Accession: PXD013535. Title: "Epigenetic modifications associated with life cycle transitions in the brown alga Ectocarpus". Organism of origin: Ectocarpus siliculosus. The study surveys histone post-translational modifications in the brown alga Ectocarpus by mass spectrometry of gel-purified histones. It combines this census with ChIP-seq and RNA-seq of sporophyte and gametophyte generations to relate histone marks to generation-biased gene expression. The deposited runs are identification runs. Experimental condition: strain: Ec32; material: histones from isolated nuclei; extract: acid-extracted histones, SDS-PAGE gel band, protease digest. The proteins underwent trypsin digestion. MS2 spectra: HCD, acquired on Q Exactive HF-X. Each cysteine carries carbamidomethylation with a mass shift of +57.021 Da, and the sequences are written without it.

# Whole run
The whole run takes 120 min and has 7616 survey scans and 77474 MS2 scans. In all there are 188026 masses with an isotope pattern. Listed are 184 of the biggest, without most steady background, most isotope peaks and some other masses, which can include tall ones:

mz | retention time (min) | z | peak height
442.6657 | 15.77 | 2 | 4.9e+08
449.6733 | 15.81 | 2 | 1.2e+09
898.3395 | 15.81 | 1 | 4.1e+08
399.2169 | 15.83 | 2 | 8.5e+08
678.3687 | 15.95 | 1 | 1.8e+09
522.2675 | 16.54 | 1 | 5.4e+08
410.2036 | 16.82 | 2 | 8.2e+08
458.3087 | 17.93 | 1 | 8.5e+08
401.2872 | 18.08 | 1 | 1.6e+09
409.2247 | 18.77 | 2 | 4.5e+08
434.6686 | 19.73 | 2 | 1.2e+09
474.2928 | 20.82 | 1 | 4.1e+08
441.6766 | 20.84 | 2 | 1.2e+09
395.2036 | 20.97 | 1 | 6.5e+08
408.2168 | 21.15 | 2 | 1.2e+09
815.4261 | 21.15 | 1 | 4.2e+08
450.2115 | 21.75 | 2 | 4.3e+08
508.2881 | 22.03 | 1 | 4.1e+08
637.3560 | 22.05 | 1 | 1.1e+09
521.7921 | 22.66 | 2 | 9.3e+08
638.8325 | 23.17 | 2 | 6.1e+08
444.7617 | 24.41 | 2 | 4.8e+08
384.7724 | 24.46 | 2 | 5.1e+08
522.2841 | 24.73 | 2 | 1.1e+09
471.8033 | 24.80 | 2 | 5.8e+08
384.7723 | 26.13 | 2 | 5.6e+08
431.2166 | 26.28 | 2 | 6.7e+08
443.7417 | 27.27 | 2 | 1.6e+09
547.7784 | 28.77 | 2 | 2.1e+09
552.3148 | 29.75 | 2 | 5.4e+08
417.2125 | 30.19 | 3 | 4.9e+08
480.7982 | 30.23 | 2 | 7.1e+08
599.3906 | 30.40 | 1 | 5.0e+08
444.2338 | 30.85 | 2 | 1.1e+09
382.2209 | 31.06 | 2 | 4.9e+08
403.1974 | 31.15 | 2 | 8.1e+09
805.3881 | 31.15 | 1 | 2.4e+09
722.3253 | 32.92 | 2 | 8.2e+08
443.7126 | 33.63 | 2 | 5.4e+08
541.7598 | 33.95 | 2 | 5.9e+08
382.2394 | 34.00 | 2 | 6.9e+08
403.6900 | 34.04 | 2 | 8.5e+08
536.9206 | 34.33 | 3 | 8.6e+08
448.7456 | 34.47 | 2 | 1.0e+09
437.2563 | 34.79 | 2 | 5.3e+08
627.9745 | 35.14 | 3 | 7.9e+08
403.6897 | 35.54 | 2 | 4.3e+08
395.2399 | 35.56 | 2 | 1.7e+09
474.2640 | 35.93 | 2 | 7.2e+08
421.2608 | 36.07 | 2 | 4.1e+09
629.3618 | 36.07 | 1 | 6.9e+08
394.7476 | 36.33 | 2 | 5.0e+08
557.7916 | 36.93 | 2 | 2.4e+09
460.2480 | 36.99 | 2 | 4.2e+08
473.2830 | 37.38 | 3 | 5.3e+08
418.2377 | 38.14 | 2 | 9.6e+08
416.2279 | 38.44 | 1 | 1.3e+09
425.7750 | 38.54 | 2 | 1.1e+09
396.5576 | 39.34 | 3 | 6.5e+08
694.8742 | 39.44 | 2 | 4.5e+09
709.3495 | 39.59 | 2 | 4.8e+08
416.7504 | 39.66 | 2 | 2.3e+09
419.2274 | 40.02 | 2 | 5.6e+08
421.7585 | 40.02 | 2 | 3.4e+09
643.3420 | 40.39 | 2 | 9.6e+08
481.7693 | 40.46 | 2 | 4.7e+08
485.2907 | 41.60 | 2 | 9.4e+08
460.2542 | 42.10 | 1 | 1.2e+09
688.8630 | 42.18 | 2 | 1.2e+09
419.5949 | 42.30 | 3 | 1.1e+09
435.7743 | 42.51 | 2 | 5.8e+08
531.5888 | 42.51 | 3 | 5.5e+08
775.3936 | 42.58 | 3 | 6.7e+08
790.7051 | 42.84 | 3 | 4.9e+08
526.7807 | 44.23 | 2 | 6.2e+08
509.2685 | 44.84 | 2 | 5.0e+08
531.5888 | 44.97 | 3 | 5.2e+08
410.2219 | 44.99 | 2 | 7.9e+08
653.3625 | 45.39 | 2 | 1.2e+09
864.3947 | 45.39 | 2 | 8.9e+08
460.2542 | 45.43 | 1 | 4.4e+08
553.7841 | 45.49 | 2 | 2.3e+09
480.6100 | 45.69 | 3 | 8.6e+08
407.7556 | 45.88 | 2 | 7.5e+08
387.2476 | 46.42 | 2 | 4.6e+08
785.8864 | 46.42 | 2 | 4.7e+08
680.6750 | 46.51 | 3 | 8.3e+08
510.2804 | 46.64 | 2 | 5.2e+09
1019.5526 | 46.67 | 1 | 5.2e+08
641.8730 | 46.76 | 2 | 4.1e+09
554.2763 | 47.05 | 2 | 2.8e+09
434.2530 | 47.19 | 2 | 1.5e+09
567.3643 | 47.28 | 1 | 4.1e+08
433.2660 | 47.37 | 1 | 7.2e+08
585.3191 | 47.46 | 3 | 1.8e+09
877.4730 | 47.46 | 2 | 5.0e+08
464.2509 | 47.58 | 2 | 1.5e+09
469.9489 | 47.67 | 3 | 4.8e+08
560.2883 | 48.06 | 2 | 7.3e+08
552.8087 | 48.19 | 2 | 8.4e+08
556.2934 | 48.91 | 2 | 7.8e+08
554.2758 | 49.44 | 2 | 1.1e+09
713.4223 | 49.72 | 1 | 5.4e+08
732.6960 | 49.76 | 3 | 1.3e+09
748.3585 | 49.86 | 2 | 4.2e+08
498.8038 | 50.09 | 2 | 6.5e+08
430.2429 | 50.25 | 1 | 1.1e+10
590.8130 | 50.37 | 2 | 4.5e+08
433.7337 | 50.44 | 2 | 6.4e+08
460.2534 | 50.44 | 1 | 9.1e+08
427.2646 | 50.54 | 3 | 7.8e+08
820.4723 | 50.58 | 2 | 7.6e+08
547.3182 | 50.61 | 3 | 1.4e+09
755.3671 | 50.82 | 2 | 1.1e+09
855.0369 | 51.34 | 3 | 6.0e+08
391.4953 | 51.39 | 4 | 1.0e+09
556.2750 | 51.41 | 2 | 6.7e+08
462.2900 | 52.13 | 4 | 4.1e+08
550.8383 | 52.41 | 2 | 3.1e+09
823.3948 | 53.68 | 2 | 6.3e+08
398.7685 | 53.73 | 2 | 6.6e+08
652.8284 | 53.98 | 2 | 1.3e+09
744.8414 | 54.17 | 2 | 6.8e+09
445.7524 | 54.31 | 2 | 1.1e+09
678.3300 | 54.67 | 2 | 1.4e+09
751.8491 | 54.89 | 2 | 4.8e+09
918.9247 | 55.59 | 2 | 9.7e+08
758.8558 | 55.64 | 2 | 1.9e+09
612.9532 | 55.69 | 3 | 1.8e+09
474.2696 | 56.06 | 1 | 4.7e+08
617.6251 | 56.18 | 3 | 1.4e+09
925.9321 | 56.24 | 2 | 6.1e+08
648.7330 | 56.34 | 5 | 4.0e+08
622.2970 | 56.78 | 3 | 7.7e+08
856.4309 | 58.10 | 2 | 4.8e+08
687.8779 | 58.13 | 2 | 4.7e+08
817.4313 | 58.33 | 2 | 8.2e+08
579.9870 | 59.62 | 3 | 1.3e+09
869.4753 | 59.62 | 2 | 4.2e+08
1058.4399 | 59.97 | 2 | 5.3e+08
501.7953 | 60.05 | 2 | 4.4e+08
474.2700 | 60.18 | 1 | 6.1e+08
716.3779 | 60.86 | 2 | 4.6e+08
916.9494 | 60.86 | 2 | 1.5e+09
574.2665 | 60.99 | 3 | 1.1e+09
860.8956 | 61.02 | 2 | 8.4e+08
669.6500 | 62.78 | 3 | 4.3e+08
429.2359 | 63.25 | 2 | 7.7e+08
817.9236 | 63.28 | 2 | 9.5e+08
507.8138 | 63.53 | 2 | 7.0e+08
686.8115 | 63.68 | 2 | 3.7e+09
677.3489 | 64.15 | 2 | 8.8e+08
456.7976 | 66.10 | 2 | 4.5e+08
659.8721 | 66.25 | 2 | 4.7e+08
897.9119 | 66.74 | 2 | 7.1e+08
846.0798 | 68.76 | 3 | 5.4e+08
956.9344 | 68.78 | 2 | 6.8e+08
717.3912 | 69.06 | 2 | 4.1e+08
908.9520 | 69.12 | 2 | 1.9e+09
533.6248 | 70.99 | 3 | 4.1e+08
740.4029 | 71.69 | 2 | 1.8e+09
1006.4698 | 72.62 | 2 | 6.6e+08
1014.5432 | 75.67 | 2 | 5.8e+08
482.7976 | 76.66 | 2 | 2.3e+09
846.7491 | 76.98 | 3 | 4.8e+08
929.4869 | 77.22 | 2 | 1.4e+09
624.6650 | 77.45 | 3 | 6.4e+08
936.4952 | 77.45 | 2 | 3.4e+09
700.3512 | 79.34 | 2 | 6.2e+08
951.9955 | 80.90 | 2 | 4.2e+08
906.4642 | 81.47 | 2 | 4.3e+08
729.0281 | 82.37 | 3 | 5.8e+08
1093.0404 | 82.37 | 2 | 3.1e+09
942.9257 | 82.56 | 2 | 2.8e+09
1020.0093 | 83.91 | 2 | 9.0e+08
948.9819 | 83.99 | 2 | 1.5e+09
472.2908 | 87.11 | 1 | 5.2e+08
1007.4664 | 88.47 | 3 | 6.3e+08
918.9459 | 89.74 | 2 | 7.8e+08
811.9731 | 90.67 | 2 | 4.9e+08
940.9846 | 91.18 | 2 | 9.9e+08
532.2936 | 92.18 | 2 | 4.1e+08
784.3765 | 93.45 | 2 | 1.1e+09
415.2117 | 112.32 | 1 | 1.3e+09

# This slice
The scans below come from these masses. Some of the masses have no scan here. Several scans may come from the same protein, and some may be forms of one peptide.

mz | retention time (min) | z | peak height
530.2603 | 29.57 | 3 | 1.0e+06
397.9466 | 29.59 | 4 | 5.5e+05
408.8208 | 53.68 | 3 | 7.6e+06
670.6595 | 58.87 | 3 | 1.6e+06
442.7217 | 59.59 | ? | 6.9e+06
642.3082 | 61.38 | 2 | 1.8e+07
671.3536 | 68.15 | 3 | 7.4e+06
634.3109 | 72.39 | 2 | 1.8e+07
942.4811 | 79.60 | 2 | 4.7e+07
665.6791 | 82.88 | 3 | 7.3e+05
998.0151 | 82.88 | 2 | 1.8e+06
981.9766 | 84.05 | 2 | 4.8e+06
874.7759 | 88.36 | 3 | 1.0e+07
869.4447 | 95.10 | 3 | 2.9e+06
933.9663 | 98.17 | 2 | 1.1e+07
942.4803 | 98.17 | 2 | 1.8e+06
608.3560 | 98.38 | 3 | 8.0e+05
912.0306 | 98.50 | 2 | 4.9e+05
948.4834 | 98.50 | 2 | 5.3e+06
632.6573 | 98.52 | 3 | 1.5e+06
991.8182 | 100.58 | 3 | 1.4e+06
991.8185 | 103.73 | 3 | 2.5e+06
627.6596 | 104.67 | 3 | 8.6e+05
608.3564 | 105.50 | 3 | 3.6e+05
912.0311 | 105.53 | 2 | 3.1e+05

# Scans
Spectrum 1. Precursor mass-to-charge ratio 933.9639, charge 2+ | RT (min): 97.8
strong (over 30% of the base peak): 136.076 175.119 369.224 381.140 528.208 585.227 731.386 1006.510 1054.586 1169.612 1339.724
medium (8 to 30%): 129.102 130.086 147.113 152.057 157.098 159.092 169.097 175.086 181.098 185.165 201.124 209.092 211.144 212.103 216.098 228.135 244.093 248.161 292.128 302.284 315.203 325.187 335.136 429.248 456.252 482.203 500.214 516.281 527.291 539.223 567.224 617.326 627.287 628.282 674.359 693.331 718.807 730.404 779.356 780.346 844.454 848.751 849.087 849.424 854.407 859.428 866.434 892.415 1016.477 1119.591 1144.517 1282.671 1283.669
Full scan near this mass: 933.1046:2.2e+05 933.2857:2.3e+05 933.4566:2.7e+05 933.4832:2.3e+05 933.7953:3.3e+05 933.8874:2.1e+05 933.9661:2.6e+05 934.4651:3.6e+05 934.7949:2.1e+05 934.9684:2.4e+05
Peak labels:
y1-H2O: 129.102
y1-NH3: 130.086
y1: 147.113
a2: 181.098
y2-NH3: 201.124
b2: 209.092
y3: 315.203
int PLN: 325.187
b4: 381.140
y4: 429.248
a5: 500.214
y5: 516.281
b5: 528.208
b6-H2O: 567.224
b6: 585.227
y6: 617.326
y7: 730.404
y8: 844.454
y10: 1054.586
y11: 1169.612
y13: 1339.724
Proposed sequence: (-17.03)-QPGDFGLDPLNLTSNPAK
Chance of being right: 99%
From: Light harvesting complex protein (LHCP49, D7G3A4)

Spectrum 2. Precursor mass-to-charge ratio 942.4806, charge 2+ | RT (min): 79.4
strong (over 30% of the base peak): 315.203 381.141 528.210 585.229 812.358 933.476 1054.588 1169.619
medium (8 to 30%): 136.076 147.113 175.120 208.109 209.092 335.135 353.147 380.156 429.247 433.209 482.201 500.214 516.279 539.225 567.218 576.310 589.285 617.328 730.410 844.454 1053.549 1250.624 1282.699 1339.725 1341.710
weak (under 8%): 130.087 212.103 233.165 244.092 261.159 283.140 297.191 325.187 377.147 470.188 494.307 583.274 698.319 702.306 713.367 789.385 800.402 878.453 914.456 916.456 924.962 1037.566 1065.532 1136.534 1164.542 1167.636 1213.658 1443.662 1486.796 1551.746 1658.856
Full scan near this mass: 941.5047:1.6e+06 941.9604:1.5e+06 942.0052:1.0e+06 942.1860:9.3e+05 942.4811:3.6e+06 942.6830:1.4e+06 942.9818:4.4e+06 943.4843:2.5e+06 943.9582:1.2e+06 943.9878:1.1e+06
Relative to scan 1, the neutral mass is about 17.03 Da heavier. Shared peaks include that scan's y4, y5, y6, y7, y8, y10, y11 and y13.
Peak labels:
y1-NH3: 130.087
y1: 147.113
b2-H2O: 208.109
b2-NH3: 209.092
int NP: 212.103
b3: 283.140
y3-H2O: 297.191
y3: 315.203
int PLN: 325.187
int GDFG: 377.147
b4-H2O: 380.156
b4-NH3: 381.141
y4: 429.247
int DFGL: 433.209
y5: 516.279
b5-NH3: 528.210
y11-H2O++: 576.310
b6-NH3: 585.229
y6: 617.328
b7-NH3: 698.319
y7: 730.410
b8-H2O: 812.358
y8: 844.454
y17++: 878.453
parent-H2O++: 933.476
y10-NH3: 1037.566
y10: 1054.588
b11-H2O: 1136.534
y11: 1169.619
y12: 1282.699
y13: 1339.725
y14: 1486.796
b15-H2O: 1551.746
y16: 1658.856
Proposed sequence: QPGDFGLDPLNLTSNPAK
Chance of being right: 99%
From: Light harvesting complex protein (LHCP49, D7G3A4)

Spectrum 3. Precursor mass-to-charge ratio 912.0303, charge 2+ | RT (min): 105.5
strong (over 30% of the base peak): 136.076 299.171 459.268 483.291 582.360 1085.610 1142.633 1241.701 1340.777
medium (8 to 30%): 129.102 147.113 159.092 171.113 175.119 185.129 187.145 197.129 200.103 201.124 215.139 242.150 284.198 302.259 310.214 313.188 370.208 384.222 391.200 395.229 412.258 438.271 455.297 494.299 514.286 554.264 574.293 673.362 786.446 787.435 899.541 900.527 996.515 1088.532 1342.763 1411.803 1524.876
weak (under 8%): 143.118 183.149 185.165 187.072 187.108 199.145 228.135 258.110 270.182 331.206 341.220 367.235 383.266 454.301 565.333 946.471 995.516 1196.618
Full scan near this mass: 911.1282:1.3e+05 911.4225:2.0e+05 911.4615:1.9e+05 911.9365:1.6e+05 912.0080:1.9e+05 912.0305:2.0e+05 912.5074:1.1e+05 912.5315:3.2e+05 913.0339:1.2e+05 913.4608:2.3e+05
Peak labels:
a2: 143.118
imm. W: 159.092
b2: 171.113
y1: 175.119
int LA: 185.129
int VV: 199.145
int AQ: 200.103
int QL: 242.150
int AVV: 270.182
int LAV: 284.198
b3: 299.171
int AQL: 313.188
y3: 331.206
int LAVV: 383.266
int AQLA: 384.222
b4-NH3: 395.229
b4: 412.258
a5: 455.297
y4: 459.268
b5: 483.291
b6-NH3: 565.333
y5: 574.293
b6: 582.360
y6: 673.362
y7: 786.446
y9: 1085.610
y10: 1142.633
y11: 1241.701
y12: 1340.777
y13: 1411.803
y14: 1524.876
Proposed sequence: VAQLAVVGWILVDQGVR
Chance of being right: 99%
From: Light harvesting complex protein (LHCP49, D7G3A4)
Apparently also in the isolation window: ITLADITVASALVYPM(+15.99)K [z=2] - y1 147.113, b2 215.139, y3 391.200, b5 514.286, y4 554.264, y9 995.516

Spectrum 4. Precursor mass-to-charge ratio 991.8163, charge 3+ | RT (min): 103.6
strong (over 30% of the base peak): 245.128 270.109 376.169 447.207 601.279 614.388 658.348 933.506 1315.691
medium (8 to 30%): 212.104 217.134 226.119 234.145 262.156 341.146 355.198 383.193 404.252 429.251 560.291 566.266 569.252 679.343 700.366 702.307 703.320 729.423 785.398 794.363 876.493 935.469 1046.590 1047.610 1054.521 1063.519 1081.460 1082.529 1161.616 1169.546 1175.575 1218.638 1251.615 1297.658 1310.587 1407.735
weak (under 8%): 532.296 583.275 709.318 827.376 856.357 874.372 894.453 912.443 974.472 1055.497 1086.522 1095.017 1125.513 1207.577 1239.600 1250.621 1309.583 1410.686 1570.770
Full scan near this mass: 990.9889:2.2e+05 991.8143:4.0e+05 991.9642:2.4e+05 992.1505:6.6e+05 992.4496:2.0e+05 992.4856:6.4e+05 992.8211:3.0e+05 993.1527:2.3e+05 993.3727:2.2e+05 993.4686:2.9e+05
Peak labels:
int PF-CO: 217.134
int PQ: 226.119
y2: 234.145
int PF: 245.128
int PGD: 270.109
int PEN: 341.146
int PFM: 376.169
int PGDI: 383.193
y4: 404.252
b4: 429.251
a5: 532.296
b5: 560.291
int PFMPQ: 601.279
y6: 614.388
y13++: 658.348
int PQPENL: 679.343
b7: 785.398
y9: 933.506
y10: 1046.590
y21-NH3++: 1086.522
y21++: 1095.017
y11: 1161.616
y23++: 1207.577
y12: 1218.638
y13: 1315.691
b13: 1410.686
Proposed sequence: AIPFMPQPENLDGTM(+15.99)PGDIGFDPLGLSK
Chance of being right: 99%
From: Light harvesting complex protein (LHCP49, D7G3A4)

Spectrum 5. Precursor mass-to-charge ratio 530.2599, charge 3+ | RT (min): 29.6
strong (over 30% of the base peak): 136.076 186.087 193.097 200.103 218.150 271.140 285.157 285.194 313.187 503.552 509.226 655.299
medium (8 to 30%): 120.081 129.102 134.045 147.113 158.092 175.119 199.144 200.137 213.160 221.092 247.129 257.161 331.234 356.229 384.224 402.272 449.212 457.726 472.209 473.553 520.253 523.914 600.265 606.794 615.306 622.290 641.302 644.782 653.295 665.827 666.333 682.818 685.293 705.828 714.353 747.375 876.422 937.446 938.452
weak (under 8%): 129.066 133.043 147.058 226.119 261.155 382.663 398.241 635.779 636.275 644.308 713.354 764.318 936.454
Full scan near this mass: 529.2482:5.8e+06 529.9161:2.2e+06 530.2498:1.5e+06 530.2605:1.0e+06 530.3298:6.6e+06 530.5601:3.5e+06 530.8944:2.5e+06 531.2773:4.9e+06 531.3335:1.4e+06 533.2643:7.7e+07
Peak labels:
imm. C(cam): 133.043
imm. Y: 136.076
y1-NH3: 158.092
y1: 175.119
y3: 472.209
b4: 520.253
y4: 600.265
y5: 713.354
b6: 747.375
b7: 876.422
Proposed sequence: ARYELNEIQHCR
Chance of being right: 90%
From: Light harvesting complex protein (LHCP49, D7G3A4)

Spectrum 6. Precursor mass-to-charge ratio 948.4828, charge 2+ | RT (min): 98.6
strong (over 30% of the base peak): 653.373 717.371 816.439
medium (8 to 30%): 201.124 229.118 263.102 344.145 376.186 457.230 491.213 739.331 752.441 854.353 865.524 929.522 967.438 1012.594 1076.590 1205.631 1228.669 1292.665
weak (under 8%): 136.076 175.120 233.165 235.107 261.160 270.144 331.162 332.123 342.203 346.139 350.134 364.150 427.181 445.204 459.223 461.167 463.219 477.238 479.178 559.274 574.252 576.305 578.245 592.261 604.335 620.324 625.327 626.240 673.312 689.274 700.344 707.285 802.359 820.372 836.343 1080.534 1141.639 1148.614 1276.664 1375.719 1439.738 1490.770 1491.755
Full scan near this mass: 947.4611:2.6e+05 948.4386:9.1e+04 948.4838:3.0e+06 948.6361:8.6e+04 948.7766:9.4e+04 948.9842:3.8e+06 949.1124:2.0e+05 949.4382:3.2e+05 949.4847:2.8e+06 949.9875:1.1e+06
Peak labels:
y1: 175.120
a2: 201.124
b2: 229.118
int FI-CO: 233.165
int FS: 235.107
int FI: 261.160
int DF: 263.102
int DFS-H2O: 332.123
b3: 342.203
int DID: 344.145
int FSE-H2O: 346.139
int DFS: 350.134
int FSE: 364.150
int IDF: 376.186
b4: 457.230
int IDFS: 463.219
int SEFI: 477.238
int DFSE: 479.178
int DIDF: 491.213
y6: 620.324
y7-CH4SO: 653.373
b6-H2O: 673.312
y7-NH3: 700.344
y7: 717.371
y8-CH4SO: 752.441
b7-H2O: 802.359
y8: 816.439
b7: 820.372
y9-CH4SO: 865.524
y9: 929.522
b8: 967.438
y10-CH4SO: 1012.594
y10: 1076.590
b9: 1080.534
y11-CH4SO: 1141.639
y11: 1205.631
y12-CH4SO: 1228.669
y12: 1292.665
y13: 1439.738
y14-CH4SO: 1490.770
Proposed sequence: IDIDFSEFIVPGAAVM(+15.99)R
Chance of being right: 99%
From: Light harvesting complex protein (LHCP49, D7G3A4)

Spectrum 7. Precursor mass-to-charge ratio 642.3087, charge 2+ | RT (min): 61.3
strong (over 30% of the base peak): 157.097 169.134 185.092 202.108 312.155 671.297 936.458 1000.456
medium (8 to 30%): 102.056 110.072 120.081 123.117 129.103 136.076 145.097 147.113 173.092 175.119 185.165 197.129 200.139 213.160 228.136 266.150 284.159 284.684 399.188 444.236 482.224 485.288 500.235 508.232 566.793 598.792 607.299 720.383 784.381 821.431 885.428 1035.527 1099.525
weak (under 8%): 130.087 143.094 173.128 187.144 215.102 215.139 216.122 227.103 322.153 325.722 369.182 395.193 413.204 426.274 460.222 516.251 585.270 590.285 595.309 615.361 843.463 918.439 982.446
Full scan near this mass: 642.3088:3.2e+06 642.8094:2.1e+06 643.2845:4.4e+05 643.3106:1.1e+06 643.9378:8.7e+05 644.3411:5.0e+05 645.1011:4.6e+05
Peak labels:
imm. Y: 136.076
a2: 157.097
int PV-CO: 169.134
y1: 175.119
b2: 185.092
int TL-CO: 187.144
int PV: 197.129
int VD: 215.102
int TL: 215.139
b3-H2O: 266.150
b3: 284.159
int PVD: 312.155
y2: 322.153
b4: 399.188
int PVDT: 413.204
y3-CH4SO: 444.236
b5-H2O: 482.224
b5: 500.235
y3: 508.232
y9-CH4SO++: 566.793
b6-H2O: 595.309
y9++: 598.792
y4-CH4SO: 607.299
y4: 671.297
y5-CH4SO: 720.383
y5: 784.381
y6-CH4SO: 821.431
y6: 885.428
y7-CH4SO: 936.458
y7-H2O: 982.446
y7: 1000.456
y8-CH4SO: 1035.527
y8: 1099.525
Proposed sequence: SPVDTLYWM(+15.99)R
Chance of being right: 99%
From: Light harvesting complex protein (LHCP49, D7G3A4)

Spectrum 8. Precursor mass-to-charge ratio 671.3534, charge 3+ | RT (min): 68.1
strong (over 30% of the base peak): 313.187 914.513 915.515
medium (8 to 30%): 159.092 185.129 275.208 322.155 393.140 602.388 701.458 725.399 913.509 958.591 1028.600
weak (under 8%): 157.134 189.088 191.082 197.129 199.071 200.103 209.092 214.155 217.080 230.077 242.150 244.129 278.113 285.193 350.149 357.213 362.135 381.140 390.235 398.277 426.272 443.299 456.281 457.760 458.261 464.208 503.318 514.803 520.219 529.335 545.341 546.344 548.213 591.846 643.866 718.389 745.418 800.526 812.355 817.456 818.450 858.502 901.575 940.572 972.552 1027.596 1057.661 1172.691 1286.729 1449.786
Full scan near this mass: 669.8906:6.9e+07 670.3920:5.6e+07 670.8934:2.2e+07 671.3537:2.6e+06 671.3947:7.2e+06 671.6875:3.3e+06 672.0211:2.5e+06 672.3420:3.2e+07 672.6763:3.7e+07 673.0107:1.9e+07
Compared with scan 2, this peptide measures about 128.09 Da heavier. Shifted by that mass: that scan's y1 to 275.208 (y2 here), y3 to 443.299 (y4 here), y6 to 745.418 (y7 here), y7 to 858.502 (y8 here), y8 to 972.552 (y9 here).
Peak labels:
b2-NH3: 209.092
y2: 275.208
b4-NH3: 381.140
y4-NH3: 426.272
y4: 443.299
y11++: 591.846
y14-H2O++: 725.399
y7: 745.418
b8-H2O: 812.355
y8: 858.502
y9: 972.552
y14-H2O: 1449.786
Proposed sequence: QPGDFGLDPLNLTSNPAKK
Chance of being right: 90%
From: Light harvesting complex protein (LHCP49, D7G3A4)
Apparently also in the isolation window: ESYWYNDVGTVVVIDKK [z=3] - b2 217.080, y3 390.235, y4 503.318, y5 602.388, y6 701.458, y7 800.526, y8 901.575, y9 958.591, y10 1057.661, y11 1172.691, y12 1286.729

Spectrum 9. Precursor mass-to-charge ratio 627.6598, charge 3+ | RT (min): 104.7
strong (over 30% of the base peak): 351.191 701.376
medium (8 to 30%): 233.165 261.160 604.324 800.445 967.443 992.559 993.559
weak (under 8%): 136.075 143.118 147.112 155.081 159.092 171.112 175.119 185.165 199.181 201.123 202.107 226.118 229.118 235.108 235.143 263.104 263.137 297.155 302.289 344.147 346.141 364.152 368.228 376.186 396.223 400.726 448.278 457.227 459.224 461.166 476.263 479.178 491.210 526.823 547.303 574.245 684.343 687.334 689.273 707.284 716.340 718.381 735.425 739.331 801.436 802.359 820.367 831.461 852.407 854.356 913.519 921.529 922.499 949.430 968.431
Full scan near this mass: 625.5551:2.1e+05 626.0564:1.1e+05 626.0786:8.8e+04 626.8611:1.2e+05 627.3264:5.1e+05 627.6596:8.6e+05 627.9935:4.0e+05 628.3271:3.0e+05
Peak labels:
int AV-CO: 143.118
int PG: 155.081
int AV: 171.112
y1: 175.119
a2: 201.123
int PGA: 226.118
b2: 229.118
int FI-CO: 233.165
int FS: 235.108
int FI: 261.160
int DF: 263.104
int PGAA: 297.155
int DID: 344.147
int FSE-H2O: 346.141
y7++: 351.191
int FSE: 364.152
int IDF: 376.186
int PGAAV: 396.223
y8++: 400.726
b4: 457.227
y4: 476.263
int DFSE: 479.178
int DIDF: 491.210
y5: 547.303
y6: 604.324
y7-NH3: 684.343
y7: 701.376
y8: 800.445
b7-H2O: 802.359
b7: 820.367
y9: 913.519
b8-H2O: 949.430
b8: 967.443
Proposed sequence: IDIDFSEFIVPGAAVMR via the M+1 peak
Chance of being right: 99%
From: Light harvesting complex protein (LHCP49, D7G3A4)

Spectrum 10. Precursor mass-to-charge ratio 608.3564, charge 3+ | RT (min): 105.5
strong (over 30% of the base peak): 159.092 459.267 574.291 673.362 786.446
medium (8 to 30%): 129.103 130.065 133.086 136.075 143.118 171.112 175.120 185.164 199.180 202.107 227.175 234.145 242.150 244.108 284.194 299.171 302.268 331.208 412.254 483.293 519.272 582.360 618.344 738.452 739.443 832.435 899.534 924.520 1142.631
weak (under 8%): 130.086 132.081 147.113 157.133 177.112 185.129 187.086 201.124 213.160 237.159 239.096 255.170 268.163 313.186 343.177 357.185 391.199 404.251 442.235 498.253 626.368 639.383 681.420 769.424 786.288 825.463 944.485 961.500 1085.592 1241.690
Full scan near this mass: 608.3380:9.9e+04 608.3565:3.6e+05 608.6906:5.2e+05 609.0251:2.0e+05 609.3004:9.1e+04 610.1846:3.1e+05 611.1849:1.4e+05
The same neutral mass as scan 3, in a different charge state and at about the same time. Recurring here: that scan's y1, y3, y4, y5, y6, y7, y10 and y11.
Peak labels:
a2: 143.118
int LA-CO: 157.133
imm. W: 159.092
b2: 171.112
y1: 175.120
int LA: 185.129
int LV-CO: 185.164
int IL-CO: 199.180
int LV: 213.160
int IL: 227.175
int QL: 242.150
int GW: 244.108
b3: 299.171
int AQL: 313.186
y3: 331.208
int VGW: 343.177
b4: 412.254
y4-NH3: 442.235
y4: 459.267
b5: 483.293
y5: 574.291
b6: 582.360
y6: 673.362
b7: 681.420
b8: 738.452
y7-NH3: 769.424
y7: 786.446
y8: 899.534
b9: 924.520
y10: 1142.631
y11: 1241.690
Proposed sequence: VAQLAVVGWILVDQGVR
Chance of being right: 99%
From: Light harvesting complex protein (LHCP49, D7G3A4)

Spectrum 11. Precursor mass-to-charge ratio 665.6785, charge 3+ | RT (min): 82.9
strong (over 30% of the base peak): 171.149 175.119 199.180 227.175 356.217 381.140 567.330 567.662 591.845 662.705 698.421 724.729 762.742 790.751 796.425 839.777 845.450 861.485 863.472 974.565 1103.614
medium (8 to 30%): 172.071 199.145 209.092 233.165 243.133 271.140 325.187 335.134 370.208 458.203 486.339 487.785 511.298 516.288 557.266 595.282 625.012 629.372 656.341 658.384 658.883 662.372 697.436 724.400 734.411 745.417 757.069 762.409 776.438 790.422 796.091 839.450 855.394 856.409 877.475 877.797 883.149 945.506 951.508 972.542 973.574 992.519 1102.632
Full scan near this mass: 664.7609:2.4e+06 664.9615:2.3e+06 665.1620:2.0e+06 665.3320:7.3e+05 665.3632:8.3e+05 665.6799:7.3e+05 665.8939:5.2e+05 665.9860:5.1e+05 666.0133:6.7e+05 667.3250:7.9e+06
Against scan 8, the neutral mass is about 17.02 Da lighter. Recurring here: scan 8's y7, y9 and y11++.
Peak labels:
b2: 209.092
b4: 381.140
y11++: 591.845
y14++: 734.411
y7: 745.417
y9: 972.542
Proposed sequence: (-17.03)-QPGDFGLDPLNLTSNPAKK
Chance of being right: 90%
From: Light harvesting complex protein (LHCP49, D7G3A4)
Apparently also in the isolation window: THNLEPYFESFINNLR [z=3] - y1 175.119, y4 516.288, b5 595.282, y5 629.372, y6 776.438, b7 855.394, y7 863.472, y8 992.519

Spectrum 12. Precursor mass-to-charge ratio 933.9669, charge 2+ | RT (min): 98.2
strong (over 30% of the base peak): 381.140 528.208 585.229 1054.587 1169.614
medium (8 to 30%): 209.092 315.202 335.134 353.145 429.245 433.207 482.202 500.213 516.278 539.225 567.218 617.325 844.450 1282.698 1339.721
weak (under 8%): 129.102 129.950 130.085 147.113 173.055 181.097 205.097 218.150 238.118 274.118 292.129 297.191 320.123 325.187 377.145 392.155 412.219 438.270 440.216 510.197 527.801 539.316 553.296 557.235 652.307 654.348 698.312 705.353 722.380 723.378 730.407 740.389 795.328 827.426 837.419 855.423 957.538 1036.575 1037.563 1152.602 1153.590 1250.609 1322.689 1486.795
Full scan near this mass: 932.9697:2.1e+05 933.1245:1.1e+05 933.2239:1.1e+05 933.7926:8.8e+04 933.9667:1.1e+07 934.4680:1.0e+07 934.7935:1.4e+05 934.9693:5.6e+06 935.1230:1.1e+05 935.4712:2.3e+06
Same precursor as scan 1 and at about the same time. Shared peaks include that scan's y4, y5, y6, y7, y8, y10, y11 and y13.
Peak labels:
y1-H2O: 129.102
y1-NH3: 130.085
y1: 147.113
int GD: 173.055
a2: 181.097
int FG: 205.097
b2: 209.092
y2: 218.150
a3: 238.118
y3-H2O: 297.191
y3: 315.202
int GDF: 320.123
int PLN: 325.187
a4: 353.145
int GDFG: 377.145
b4: 381.140
y4-NH3: 412.219
y4: 429.245
int DFGL: 433.207
int PLNL: 438.270
int DPLN: 440.216
a5: 500.213
b5-H2O: 510.197
y5: 516.278
y10++: 527.801
b5: 528.208
int PLNLT: 539.316
a6: 557.235
b6-H2O: 567.218
b6: 585.229
y6: 617.325
b7: 698.312
y7: 730.407
b8-H2O: 795.328
y8-NH3: 827.426
y8: 844.450
y9: 957.538
y10-H2O: 1036.575
y10-NH3: 1037.563
y10: 1054.587
y11: 1169.614
b12: 1250.609
y12: 1282.698
y13-NH3: 1322.689
y13: 1339.721
y14: 1486.795
Proposed sequence: (-17.03)-QPGDFGLDPLNLTSNPAK
Chance of being right: 99%
From: Light harvesting complex protein (LHCP49, D7G3A4)

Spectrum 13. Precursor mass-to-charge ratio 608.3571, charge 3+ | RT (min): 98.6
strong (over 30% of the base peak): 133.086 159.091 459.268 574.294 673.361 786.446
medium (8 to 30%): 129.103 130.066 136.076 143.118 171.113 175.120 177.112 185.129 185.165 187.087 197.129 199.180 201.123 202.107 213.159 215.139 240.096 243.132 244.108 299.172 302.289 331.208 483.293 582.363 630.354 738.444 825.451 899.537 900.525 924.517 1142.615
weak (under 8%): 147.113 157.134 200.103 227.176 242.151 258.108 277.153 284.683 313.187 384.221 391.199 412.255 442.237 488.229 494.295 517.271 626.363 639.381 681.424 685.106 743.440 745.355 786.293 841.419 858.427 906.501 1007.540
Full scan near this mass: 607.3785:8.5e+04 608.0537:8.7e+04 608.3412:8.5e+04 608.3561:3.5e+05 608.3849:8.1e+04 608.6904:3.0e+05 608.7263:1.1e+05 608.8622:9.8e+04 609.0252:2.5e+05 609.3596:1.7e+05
The same precursor as scan 10, but 7 min earlier. Recurring here: that scan's y1, y3, y4, y5, y6, y7, y8 and y10.
Peak labels:
a2: 143.118
int LA-CO: 157.134
imm. W: 159.091
b2: 171.113
y1: 175.120
int LA: 185.129
int LV-CO: 185.165
int IL-CO: 199.180
int AQ: 200.103
int LV: 213.159
int IL: 227.176
int QL: 242.151
int GW: 244.108
b3: 299.172
int AQL: 313.187
y3: 331.208
int AQLA: 384.221
b4: 412.255
y4-NH3: 442.237
y4: 459.268
b5: 483.293
y5: 574.294
b6: 582.363
y6: 673.361
b7: 681.424
b8: 738.444
y7: 786.446
y8: 899.537
b9: 924.517
y10: 1142.615
Proposed sequence: VAQLAVVGWILVDQGVR
Chance of being right: 99%
From: Light harvesting complex protein (LHCP49, D7G3A4)

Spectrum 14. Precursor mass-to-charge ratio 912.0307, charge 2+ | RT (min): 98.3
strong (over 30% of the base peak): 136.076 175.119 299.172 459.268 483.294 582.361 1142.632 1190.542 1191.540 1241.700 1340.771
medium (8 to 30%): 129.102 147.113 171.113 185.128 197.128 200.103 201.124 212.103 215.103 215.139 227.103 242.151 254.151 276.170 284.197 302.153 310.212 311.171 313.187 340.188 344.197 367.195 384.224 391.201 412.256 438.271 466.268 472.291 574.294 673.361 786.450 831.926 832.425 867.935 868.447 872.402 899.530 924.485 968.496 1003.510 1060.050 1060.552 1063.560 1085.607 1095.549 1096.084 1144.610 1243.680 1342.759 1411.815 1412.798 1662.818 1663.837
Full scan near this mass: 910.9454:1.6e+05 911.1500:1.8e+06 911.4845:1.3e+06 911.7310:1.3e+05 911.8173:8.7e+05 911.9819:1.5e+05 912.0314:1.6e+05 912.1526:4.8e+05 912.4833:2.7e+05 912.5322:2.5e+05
The same neutral mass as scan 10, in a different charge state, but 7 min earlier. Shared peaks include scan 10's y1, y4, y5, y6, y7, y8, y10 and y11.
Peak labels:
b2: 171.113
y1: 175.119
int LA: 185.128
int AQ: 200.103
int VD: 215.103
int QL: 242.151
int LAV: 284.197
b3: 299.172
int AQL: 313.187
int AQLA: 384.224
b4: 412.256
y4: 459.268
b5-NH3: 466.268
b5: 483.294
y5: 574.294
b6: 582.361
y6: 673.361
y7: 786.450
y8: 899.530
y9: 1085.607
y10: 1142.632
y11: 1241.700
y12: 1340.771
y13: 1411.815
Proposed sequence: VAQLAVVGWILVDQGVR
Chance of being right: 99%
From: Light harvesting complex protein (LHCP49, D7G3A4)

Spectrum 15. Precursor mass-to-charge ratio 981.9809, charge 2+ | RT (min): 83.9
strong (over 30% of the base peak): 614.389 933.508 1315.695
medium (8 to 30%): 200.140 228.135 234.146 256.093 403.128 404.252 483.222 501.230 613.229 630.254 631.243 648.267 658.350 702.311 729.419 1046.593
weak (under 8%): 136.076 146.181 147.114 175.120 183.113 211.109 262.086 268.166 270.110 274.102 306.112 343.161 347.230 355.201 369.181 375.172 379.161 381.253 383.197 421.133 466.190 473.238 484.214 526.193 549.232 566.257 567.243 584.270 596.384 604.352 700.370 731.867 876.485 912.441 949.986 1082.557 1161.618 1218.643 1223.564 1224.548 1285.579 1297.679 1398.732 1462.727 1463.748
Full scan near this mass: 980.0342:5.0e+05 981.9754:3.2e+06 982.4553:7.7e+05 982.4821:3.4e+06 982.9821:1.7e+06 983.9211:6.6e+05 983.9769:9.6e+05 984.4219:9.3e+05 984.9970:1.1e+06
Relative to scan 4, this peptide measures about 1010.48 Da lighter. The peaks in common include scan 4's y4, y6, y9, y10, y11, y12, y13 and y13++.
Peak labels:
y1: 147.114
a2: 200.140
b2-NH3: 211.109
b2: 228.135
y2: 234.146
int DGT-H2O: 256.093
int PLG: 268.166
int PGD: 270.110
int DGT: 274.102
int GTM(+15.99): 306.112
b3: 343.161
y3: 347.230
int PLGL: 381.253
y4: 404.252
a5: 473.238
b5-H2O: 483.222
b5: 501.230
b6-CH4SO: 584.270
y6-H2O: 596.384
y6: 614.389
b6-H2O: 630.254
b6-NH3: 631.243
b6: 648.267
y13++: 658.350
y7: 729.419
y14++: 731.867
y8: 876.485
y9: 933.508
parent-CH4SO++: 949.986
y10: 1046.593
y11: 1161.618
y12: 1218.643
b13-CH4SO: 1285.579
y13-H2O: 1297.679
y13: 1315.695
y14-CH4SO: 1398.732
y14: 1462.727
Proposed sequence: NLDGTM(+15.99)PGDIGFDPLGLSK
Chance of being right: 99%
From: Light harvesting complex protein (LHCP49, D7G3A4)

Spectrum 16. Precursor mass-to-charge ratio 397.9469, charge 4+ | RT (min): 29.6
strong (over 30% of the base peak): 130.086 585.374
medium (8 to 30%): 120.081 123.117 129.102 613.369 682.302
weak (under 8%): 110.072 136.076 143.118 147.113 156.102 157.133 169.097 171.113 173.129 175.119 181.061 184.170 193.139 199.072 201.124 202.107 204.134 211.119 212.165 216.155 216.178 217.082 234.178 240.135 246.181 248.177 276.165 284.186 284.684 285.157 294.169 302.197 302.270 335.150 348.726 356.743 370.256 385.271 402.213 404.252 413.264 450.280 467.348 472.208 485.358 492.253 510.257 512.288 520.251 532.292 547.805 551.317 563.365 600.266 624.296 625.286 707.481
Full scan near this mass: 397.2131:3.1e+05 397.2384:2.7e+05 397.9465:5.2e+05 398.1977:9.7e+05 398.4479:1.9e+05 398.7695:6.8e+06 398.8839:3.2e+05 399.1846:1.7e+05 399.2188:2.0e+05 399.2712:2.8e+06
Same neutral mass as scan 5, in a different charge state and at about the same time. Shared peaks include that scan's b4, y1, y3 and y4.
Peak labels:
imm. H: 110.072
imm. Y: 136.076
y1: 175.119
b2-NH3: 211.119
y2: 335.150
y3: 472.208
a4: 492.253
b4: 520.251
y4: 600.266
Proposed sequence: ARYELNEIQHCR
Chance of being right: 90%
From: Light harvesting complex protein (LHCP49, D7G3A4)

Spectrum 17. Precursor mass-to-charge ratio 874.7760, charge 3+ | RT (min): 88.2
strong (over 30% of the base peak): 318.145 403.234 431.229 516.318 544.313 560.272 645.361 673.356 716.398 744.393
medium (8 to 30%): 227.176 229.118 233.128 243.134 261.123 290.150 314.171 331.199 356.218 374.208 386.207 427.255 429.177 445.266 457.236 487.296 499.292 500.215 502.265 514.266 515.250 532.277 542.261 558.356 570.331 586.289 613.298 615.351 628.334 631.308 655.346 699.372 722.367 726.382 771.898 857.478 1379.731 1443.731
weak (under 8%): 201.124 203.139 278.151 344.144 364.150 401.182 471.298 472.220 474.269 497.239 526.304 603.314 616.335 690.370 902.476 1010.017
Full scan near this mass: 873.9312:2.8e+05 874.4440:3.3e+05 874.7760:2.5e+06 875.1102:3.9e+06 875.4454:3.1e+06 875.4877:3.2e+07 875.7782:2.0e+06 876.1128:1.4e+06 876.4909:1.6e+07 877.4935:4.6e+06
Against scan 6, this peptide measures about 726.36 Da heavier. The peaks in common include that scan's b2 and b4. Shifted by that mass: scan 6's y7 to 1443.731 (y14 here).
Peak labels:
a2: 201.124
b2: 229.118
y3-NH3: 314.171
y3: 331.199
b4: 457.236
y5: 487.296
b5-H2O: 586.289
y6: 616.335
y14-CH4SO++: 690.370
y14++: 722.367
y15++: 771.898
y19++: 1010.017
y14-CH4SO: 1379.731
y14: 1443.731
Proposed sequence: IDIDFSEFIVPGAAVM(+15.99)REEGVPSK
Chance of being right: 90%
From: Light harvesting complex protein (LHCP49, D7G3A4)

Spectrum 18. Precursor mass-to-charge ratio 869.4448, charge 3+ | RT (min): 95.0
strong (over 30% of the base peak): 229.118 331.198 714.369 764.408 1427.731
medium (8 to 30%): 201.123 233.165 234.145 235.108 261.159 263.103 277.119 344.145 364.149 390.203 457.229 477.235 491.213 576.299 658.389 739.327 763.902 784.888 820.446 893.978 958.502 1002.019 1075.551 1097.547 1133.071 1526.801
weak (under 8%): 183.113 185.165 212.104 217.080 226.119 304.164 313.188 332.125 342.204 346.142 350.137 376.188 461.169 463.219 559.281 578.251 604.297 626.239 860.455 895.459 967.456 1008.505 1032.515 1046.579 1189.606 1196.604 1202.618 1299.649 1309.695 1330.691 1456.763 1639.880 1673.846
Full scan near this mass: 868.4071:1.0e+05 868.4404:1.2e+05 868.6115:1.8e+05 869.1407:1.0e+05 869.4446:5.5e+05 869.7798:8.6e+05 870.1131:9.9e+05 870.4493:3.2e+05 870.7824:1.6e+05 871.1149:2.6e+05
Against scan 17, this peptide measures about 15.99 Da lighter. Recurring here: scan 17's b2, b4 and y3. Moved by the same mass, divided by the ion's charge: scan 17's y14 to 1427.731, y14++ to 714.369, y15++ to 763.902, y19++ to 1002.019.
Peak labels:
a2: 201.123
int SE: 217.080
int PGA: 226.119
b2: 229.118
int FI-CO: 233.165
y2: 234.145
int FS: 235.108
int FI: 261.159
int DF: 263.103
int EF: 277.119
y3-H2O: 313.188
y3: 331.198
int DFS-H2O: 332.125
b3: 342.204
int DID: 344.145
int FSE-H2O: 346.142
int DFS: 350.137
int FSE: 364.149
int IDF: 376.188
int EFI: 390.203
b4: 457.229
int IDFS: 463.219
int SEFI: 477.235
int DIDF: 491.213
a5: 576.299
b5: 604.297
y14++: 714.369
y15++: 763.902
y15++ isotope: 764.408
y16++: 820.446
y17++: 893.978
y18++: 958.502
y19++: 1002.019
y9: 1032.515
y20++: 1075.551
y21++: 1133.071
y22++: 1189.606
y11: 1202.618
y13: 1330.691
y14: 1427.731
y15: 1526.801
y16: 1639.880
Proposed sequence: IDIDFSEFIVPGAAVMREEGVPSK
Chance of being right: 99%
From: Light harvesting complex protein (LHCP49, D7G3A4)

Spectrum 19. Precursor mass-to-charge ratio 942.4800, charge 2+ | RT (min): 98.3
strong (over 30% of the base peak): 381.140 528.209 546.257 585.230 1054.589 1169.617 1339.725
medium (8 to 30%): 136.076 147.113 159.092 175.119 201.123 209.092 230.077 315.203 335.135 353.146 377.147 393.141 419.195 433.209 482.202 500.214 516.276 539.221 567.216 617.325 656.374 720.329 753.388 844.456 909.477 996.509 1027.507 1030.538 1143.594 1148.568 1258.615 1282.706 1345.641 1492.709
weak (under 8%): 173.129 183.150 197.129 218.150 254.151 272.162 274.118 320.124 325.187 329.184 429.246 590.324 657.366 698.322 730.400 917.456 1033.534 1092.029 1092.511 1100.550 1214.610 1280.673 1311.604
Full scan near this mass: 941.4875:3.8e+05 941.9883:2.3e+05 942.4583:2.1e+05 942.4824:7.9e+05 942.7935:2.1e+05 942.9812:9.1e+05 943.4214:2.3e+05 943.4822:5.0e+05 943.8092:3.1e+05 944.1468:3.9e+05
Same precursor as scan 2, but 19 min later. The peaks in common include that scan's y4, y5, y6, y8, y10, y11, y12 and y13.
Peak labels:
y1: 147.113
y2-NH3: 201.123
b2-NH3: 209.092
y2: 218.150
y3: 315.203
int GDF: 320.124
int PLN: 325.187
int NLT: 329.184
int GDFG: 377.147
b4-NH3: 381.140
y4: 429.246
int DFGL: 433.209
y5: 516.276
b5-NH3: 528.209
b6-NH3: 585.230
y6: 617.325
y8: 844.456
y10: 1054.589
y11: 1169.617
y12: 1282.706
y13: 1339.725
Proposed sequence: QPGDFGLDPLNLTSNPAK
Chance of being right: 99%
From: Light harvesting complex protein (LHCP49, D7G3A4)

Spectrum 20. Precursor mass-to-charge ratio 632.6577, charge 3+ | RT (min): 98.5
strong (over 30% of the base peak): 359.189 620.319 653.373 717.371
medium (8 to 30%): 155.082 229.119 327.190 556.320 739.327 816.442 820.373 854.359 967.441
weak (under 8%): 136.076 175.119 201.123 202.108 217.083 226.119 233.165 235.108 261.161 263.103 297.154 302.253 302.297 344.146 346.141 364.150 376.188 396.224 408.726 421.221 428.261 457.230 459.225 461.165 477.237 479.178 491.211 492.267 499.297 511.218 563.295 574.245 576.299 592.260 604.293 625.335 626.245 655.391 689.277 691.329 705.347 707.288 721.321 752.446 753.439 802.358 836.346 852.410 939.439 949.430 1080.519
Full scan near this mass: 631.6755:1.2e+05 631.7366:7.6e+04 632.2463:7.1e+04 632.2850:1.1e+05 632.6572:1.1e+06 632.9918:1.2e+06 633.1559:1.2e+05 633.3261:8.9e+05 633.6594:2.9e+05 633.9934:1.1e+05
Same neutral mass as scan 6, at another charge and at about the same time. Recurring here: that scan's b4, b7, b8, b9, y1, y6, y7 and y8.
Peak labels:
int PG: 155.082
y1: 175.119
a2: 201.123
int SE: 217.083
int PGA: 226.119
b2: 229.119
int FI-CO: 233.165
int FS: 235.108
int FI: 261.161
int DF: 263.103
int PGAA: 297.154
y7-CH4SO++: 327.190
int DID: 344.146
int FSE-H2O: 346.141
y7++: 359.189
int FSE: 364.150
int IDF: 376.188
int PGAAV: 396.224
y8++: 408.726
y3: 421.221
y4-CH4SO: 428.261
b4: 457.230
int SEFI: 477.237
int DFSE: 479.178
int DIDF: 491.211
y5-CH4SO: 499.297
int FSEF: 511.218
y6-CH4SO: 556.320
y5: 563.295
a5: 576.299
b5: 604.293
y6: 620.319
y7-CH4SO: 653.373
b6: 691.329
y7: 717.371
y8-CH4SO: 752.446
b7-H2O: 802.358
y8: 816.442
b7: 820.373
b8-H2O: 949.430
b8: 967.441
b9: 1080.519
Proposed sequence: IDIDFSEFIVPGAAVM(+15.99)R
Chance of being right: 99%
From: Light harvesting complex protein (LHCP49, D7G3A4)

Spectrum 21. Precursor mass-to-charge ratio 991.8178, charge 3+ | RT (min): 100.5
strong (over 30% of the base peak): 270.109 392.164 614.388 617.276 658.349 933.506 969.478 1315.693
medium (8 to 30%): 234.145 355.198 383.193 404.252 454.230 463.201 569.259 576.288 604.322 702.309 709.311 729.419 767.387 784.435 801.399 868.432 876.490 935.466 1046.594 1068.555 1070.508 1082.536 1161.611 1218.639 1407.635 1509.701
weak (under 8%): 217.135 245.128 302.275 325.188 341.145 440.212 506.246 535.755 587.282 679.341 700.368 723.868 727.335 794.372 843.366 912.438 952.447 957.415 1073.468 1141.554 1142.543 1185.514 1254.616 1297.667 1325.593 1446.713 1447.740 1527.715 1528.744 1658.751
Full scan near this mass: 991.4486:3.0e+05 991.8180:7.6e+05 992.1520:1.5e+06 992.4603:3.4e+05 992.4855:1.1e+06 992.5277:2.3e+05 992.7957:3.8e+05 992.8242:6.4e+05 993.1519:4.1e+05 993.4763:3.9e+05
Same precursor as scan 4, but 3 min earlier. A modification may sit on another residue here, which would move the fragments between the two sites. Recurring here: scan 4's y4, y6, y9, y10, y11, y12, y13 and y13++.
Peak labels:
int PF-CO: 217.135
y2: 234.145
int PF: 245.128
int PGD: 270.109
int PEN: 341.145
int PGDI: 383.193
int PFM(+15.99): 392.164
y4: 404.252
int PGDIG: 440.212
int PENL: 454.230
int PENLD: 569.259
b5: 576.288
int PGDIGF: 587.282
y6: 614.388
int PFM(+15.99)PQ: 617.276
y13++: 658.349
int PQPENL: 679.341
y14++: 723.868
y7: 729.419
b7: 801.399
y8: 876.490
y9: 933.506
y10: 1046.594
b10: 1141.554
y22-NH3++: 1142.543
y11: 1161.611
y12: 1218.639
b11: 1254.616
y13-H2O: 1297.667
y13: 1315.693
y14: 1446.713
b14-H2O: 1509.701
b14: 1527.715
b15: 1658.751
Proposed sequence: AIPFM(+15.99)PQPENLDGTMPGDIGFDPLGLSK
Chance of being right: 99%
From: Light harvesting complex protein (LHCP49, D7G3A4)

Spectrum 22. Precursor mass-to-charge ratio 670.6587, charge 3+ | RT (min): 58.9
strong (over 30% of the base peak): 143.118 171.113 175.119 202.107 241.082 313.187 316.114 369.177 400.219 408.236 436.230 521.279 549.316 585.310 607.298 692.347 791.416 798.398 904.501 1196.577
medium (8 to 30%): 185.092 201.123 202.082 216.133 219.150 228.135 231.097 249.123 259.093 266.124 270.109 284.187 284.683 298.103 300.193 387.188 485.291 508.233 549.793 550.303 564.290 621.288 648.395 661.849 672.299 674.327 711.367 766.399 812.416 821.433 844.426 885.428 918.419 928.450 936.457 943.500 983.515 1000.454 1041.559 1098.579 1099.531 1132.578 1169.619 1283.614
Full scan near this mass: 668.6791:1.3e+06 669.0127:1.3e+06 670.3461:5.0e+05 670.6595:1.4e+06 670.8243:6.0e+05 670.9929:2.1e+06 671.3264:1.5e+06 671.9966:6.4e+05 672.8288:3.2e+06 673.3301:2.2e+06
Against scan 7, the neutral mass is about 726.35 Da heavier. Recurring here: scan 7's y1, y3, y6, y7 and y8.
Peak labels:
y1: 175.119
a2: 231.097
b2-H2O: 241.082
b2: 259.093
b3-H2O: 298.103
int PSK: 313.187
b3: 316.114
int PSKS: 400.219
y3: 508.233
y4-CH4SO: 607.298
y13-CH4SO++: 766.399
y13++: 798.398
y6-CH4SO: 821.433
y6: 885.428
y7-CH4SO: 936.457
y7: 1000.454
y8: 1099.531
y9-CH4SO: 1132.578
y9: 1196.577
y10: 1283.614
Proposed sequence: EEGVPSKSPVDTLYWM(+15.99)R
Chance of being right: 99%
From: Light harvesting complex protein (LHCP49, D7G3A4)

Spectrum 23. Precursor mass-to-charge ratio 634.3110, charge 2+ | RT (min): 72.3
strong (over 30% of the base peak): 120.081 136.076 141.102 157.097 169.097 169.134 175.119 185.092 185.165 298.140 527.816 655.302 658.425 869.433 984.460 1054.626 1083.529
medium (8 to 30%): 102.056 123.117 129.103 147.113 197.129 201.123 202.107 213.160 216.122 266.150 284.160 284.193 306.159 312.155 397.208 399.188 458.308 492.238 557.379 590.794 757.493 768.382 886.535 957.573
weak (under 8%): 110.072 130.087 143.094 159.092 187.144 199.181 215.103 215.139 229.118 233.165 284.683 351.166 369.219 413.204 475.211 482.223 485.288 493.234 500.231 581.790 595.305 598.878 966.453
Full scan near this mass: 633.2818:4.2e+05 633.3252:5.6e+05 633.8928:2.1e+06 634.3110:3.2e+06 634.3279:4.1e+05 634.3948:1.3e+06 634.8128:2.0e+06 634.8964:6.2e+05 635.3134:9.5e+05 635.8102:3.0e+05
Against scan 7, the neutral mass is about 16.00 Da lighter. The peaks in common include that scan's b2, b3, b4, b5 and y1. Shifted by that mass: that scan's y2 to 306.159, y3 to 492.238, y4 to 655.302, y5 to 768.382, y6 to 869.433.
Peak labels:
imm. Y: 136.076
a2: 157.097
imm. W: 159.092
int PV-CO: 169.134
y1: 175.119
b2: 185.092
int TL-CO: 187.144
int PV: 197.129
int VD: 215.103
int TL: 215.139
b3-H2O: 266.150
b3: 284.160
y2: 306.159
int PVD: 312.155
b4: 399.188
int PVDT: 413.204
y3-NH3: 475.211
b5-H2O: 482.223
y3: 492.238
b5: 500.231
y9-H2O++: 581.790
y9++: 590.794
b6-H2O: 595.305
y4: 655.302
y5: 768.382
y6: 869.433
y7-H2O: 966.453
y7: 984.460
y8: 1083.529
Proposed sequence: SPVDTLYWMR
Chance of being right: 99%
From: Light harvesting complex protein (LHCP49, D7G3A4)
Apparently also in the isolation window: IVPAEVTVGLLR [z=2] - b2 213.160, y4 458.308, y5 557.379, y6 658.425, y7 757.493, y8 886.535, y9 957.573, y10 1054.626

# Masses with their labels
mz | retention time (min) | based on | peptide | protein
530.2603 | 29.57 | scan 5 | ARYELNEIQHCR | LHCP49
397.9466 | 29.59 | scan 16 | ARYELNEIQHCR | LHCP49
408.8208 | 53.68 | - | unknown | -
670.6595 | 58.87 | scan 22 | EEGVPSKSPVDTLYWM(+15.99)R | LHCP49
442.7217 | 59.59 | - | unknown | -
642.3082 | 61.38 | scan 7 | SPVDTLYWM(+15.99)R | LHCP49
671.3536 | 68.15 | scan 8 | QPGDFGLDPLNLTSNPAKK | LHCP49
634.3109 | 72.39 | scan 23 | SPVDTLYWMR | LHCP49
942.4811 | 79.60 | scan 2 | QPGDFGLDPLNLTSNPAK | LHCP49
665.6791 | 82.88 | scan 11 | (-17.03)-QPGDFGLDPLNLTSNPAKK | LHCP49
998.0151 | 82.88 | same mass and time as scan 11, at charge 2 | (-17.03)-QPGDFGLDPLNLTSNPAKK | LHCP49
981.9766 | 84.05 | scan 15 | NLDGTM(+15.99)PGDIGFDPLGLSK | LHCP49
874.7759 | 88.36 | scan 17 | IDIDFSEFIVPGAAVM(+15.99)REEGVPSK | LHCP49
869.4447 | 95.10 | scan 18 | IDIDFSEFIVPGAAVMREEGVPSK | LHCP49
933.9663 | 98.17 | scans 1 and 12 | (-17.03)-QPGDFGLDPLNLTSNPAK | LHCP49
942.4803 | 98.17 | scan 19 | QPGDFGLDPLNLTSNPAK | LHCP49
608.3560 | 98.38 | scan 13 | VAQLAVVGWILVDQGVR | LHCP49
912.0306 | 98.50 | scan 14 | VAQLAVVGWILVDQGVR | LHCP49
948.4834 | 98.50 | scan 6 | IDIDFSEFIVPGAAVM(+15.99)R | LHCP49
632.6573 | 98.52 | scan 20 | IDIDFSEFIVPGAAVM(+15.99)R | LHCP49
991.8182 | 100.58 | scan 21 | AIPFM(+15.99)PQPENLDGTMPGDIGFDPLGLSK | LHCP49
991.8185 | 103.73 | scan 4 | AIPFMPQPENLDGTM(+15.99)PGDIGFDPLGLSK | LHCP49
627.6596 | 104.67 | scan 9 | IDIDFSEFIVPGAAVMR via the M+1 peak | LHCP49
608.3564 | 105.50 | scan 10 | VAQLAVVGWILVDQGVR | LHCP49
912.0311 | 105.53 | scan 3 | VAQLAVVGWILVDQGVR | LHCP49

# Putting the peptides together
- Scans 1, 2, 3, 4, 5, 6, 7, 8, 9, 10, 11, 12, 13, 14, 15, 16, 17, 18, 19, 20, 21, 22 and 23: 10 peptides of Light harvesting complex protein (LHCP49, D7G3A4). These scans cover residues 42-103, 112-128 and 181-211 of its 236 residues.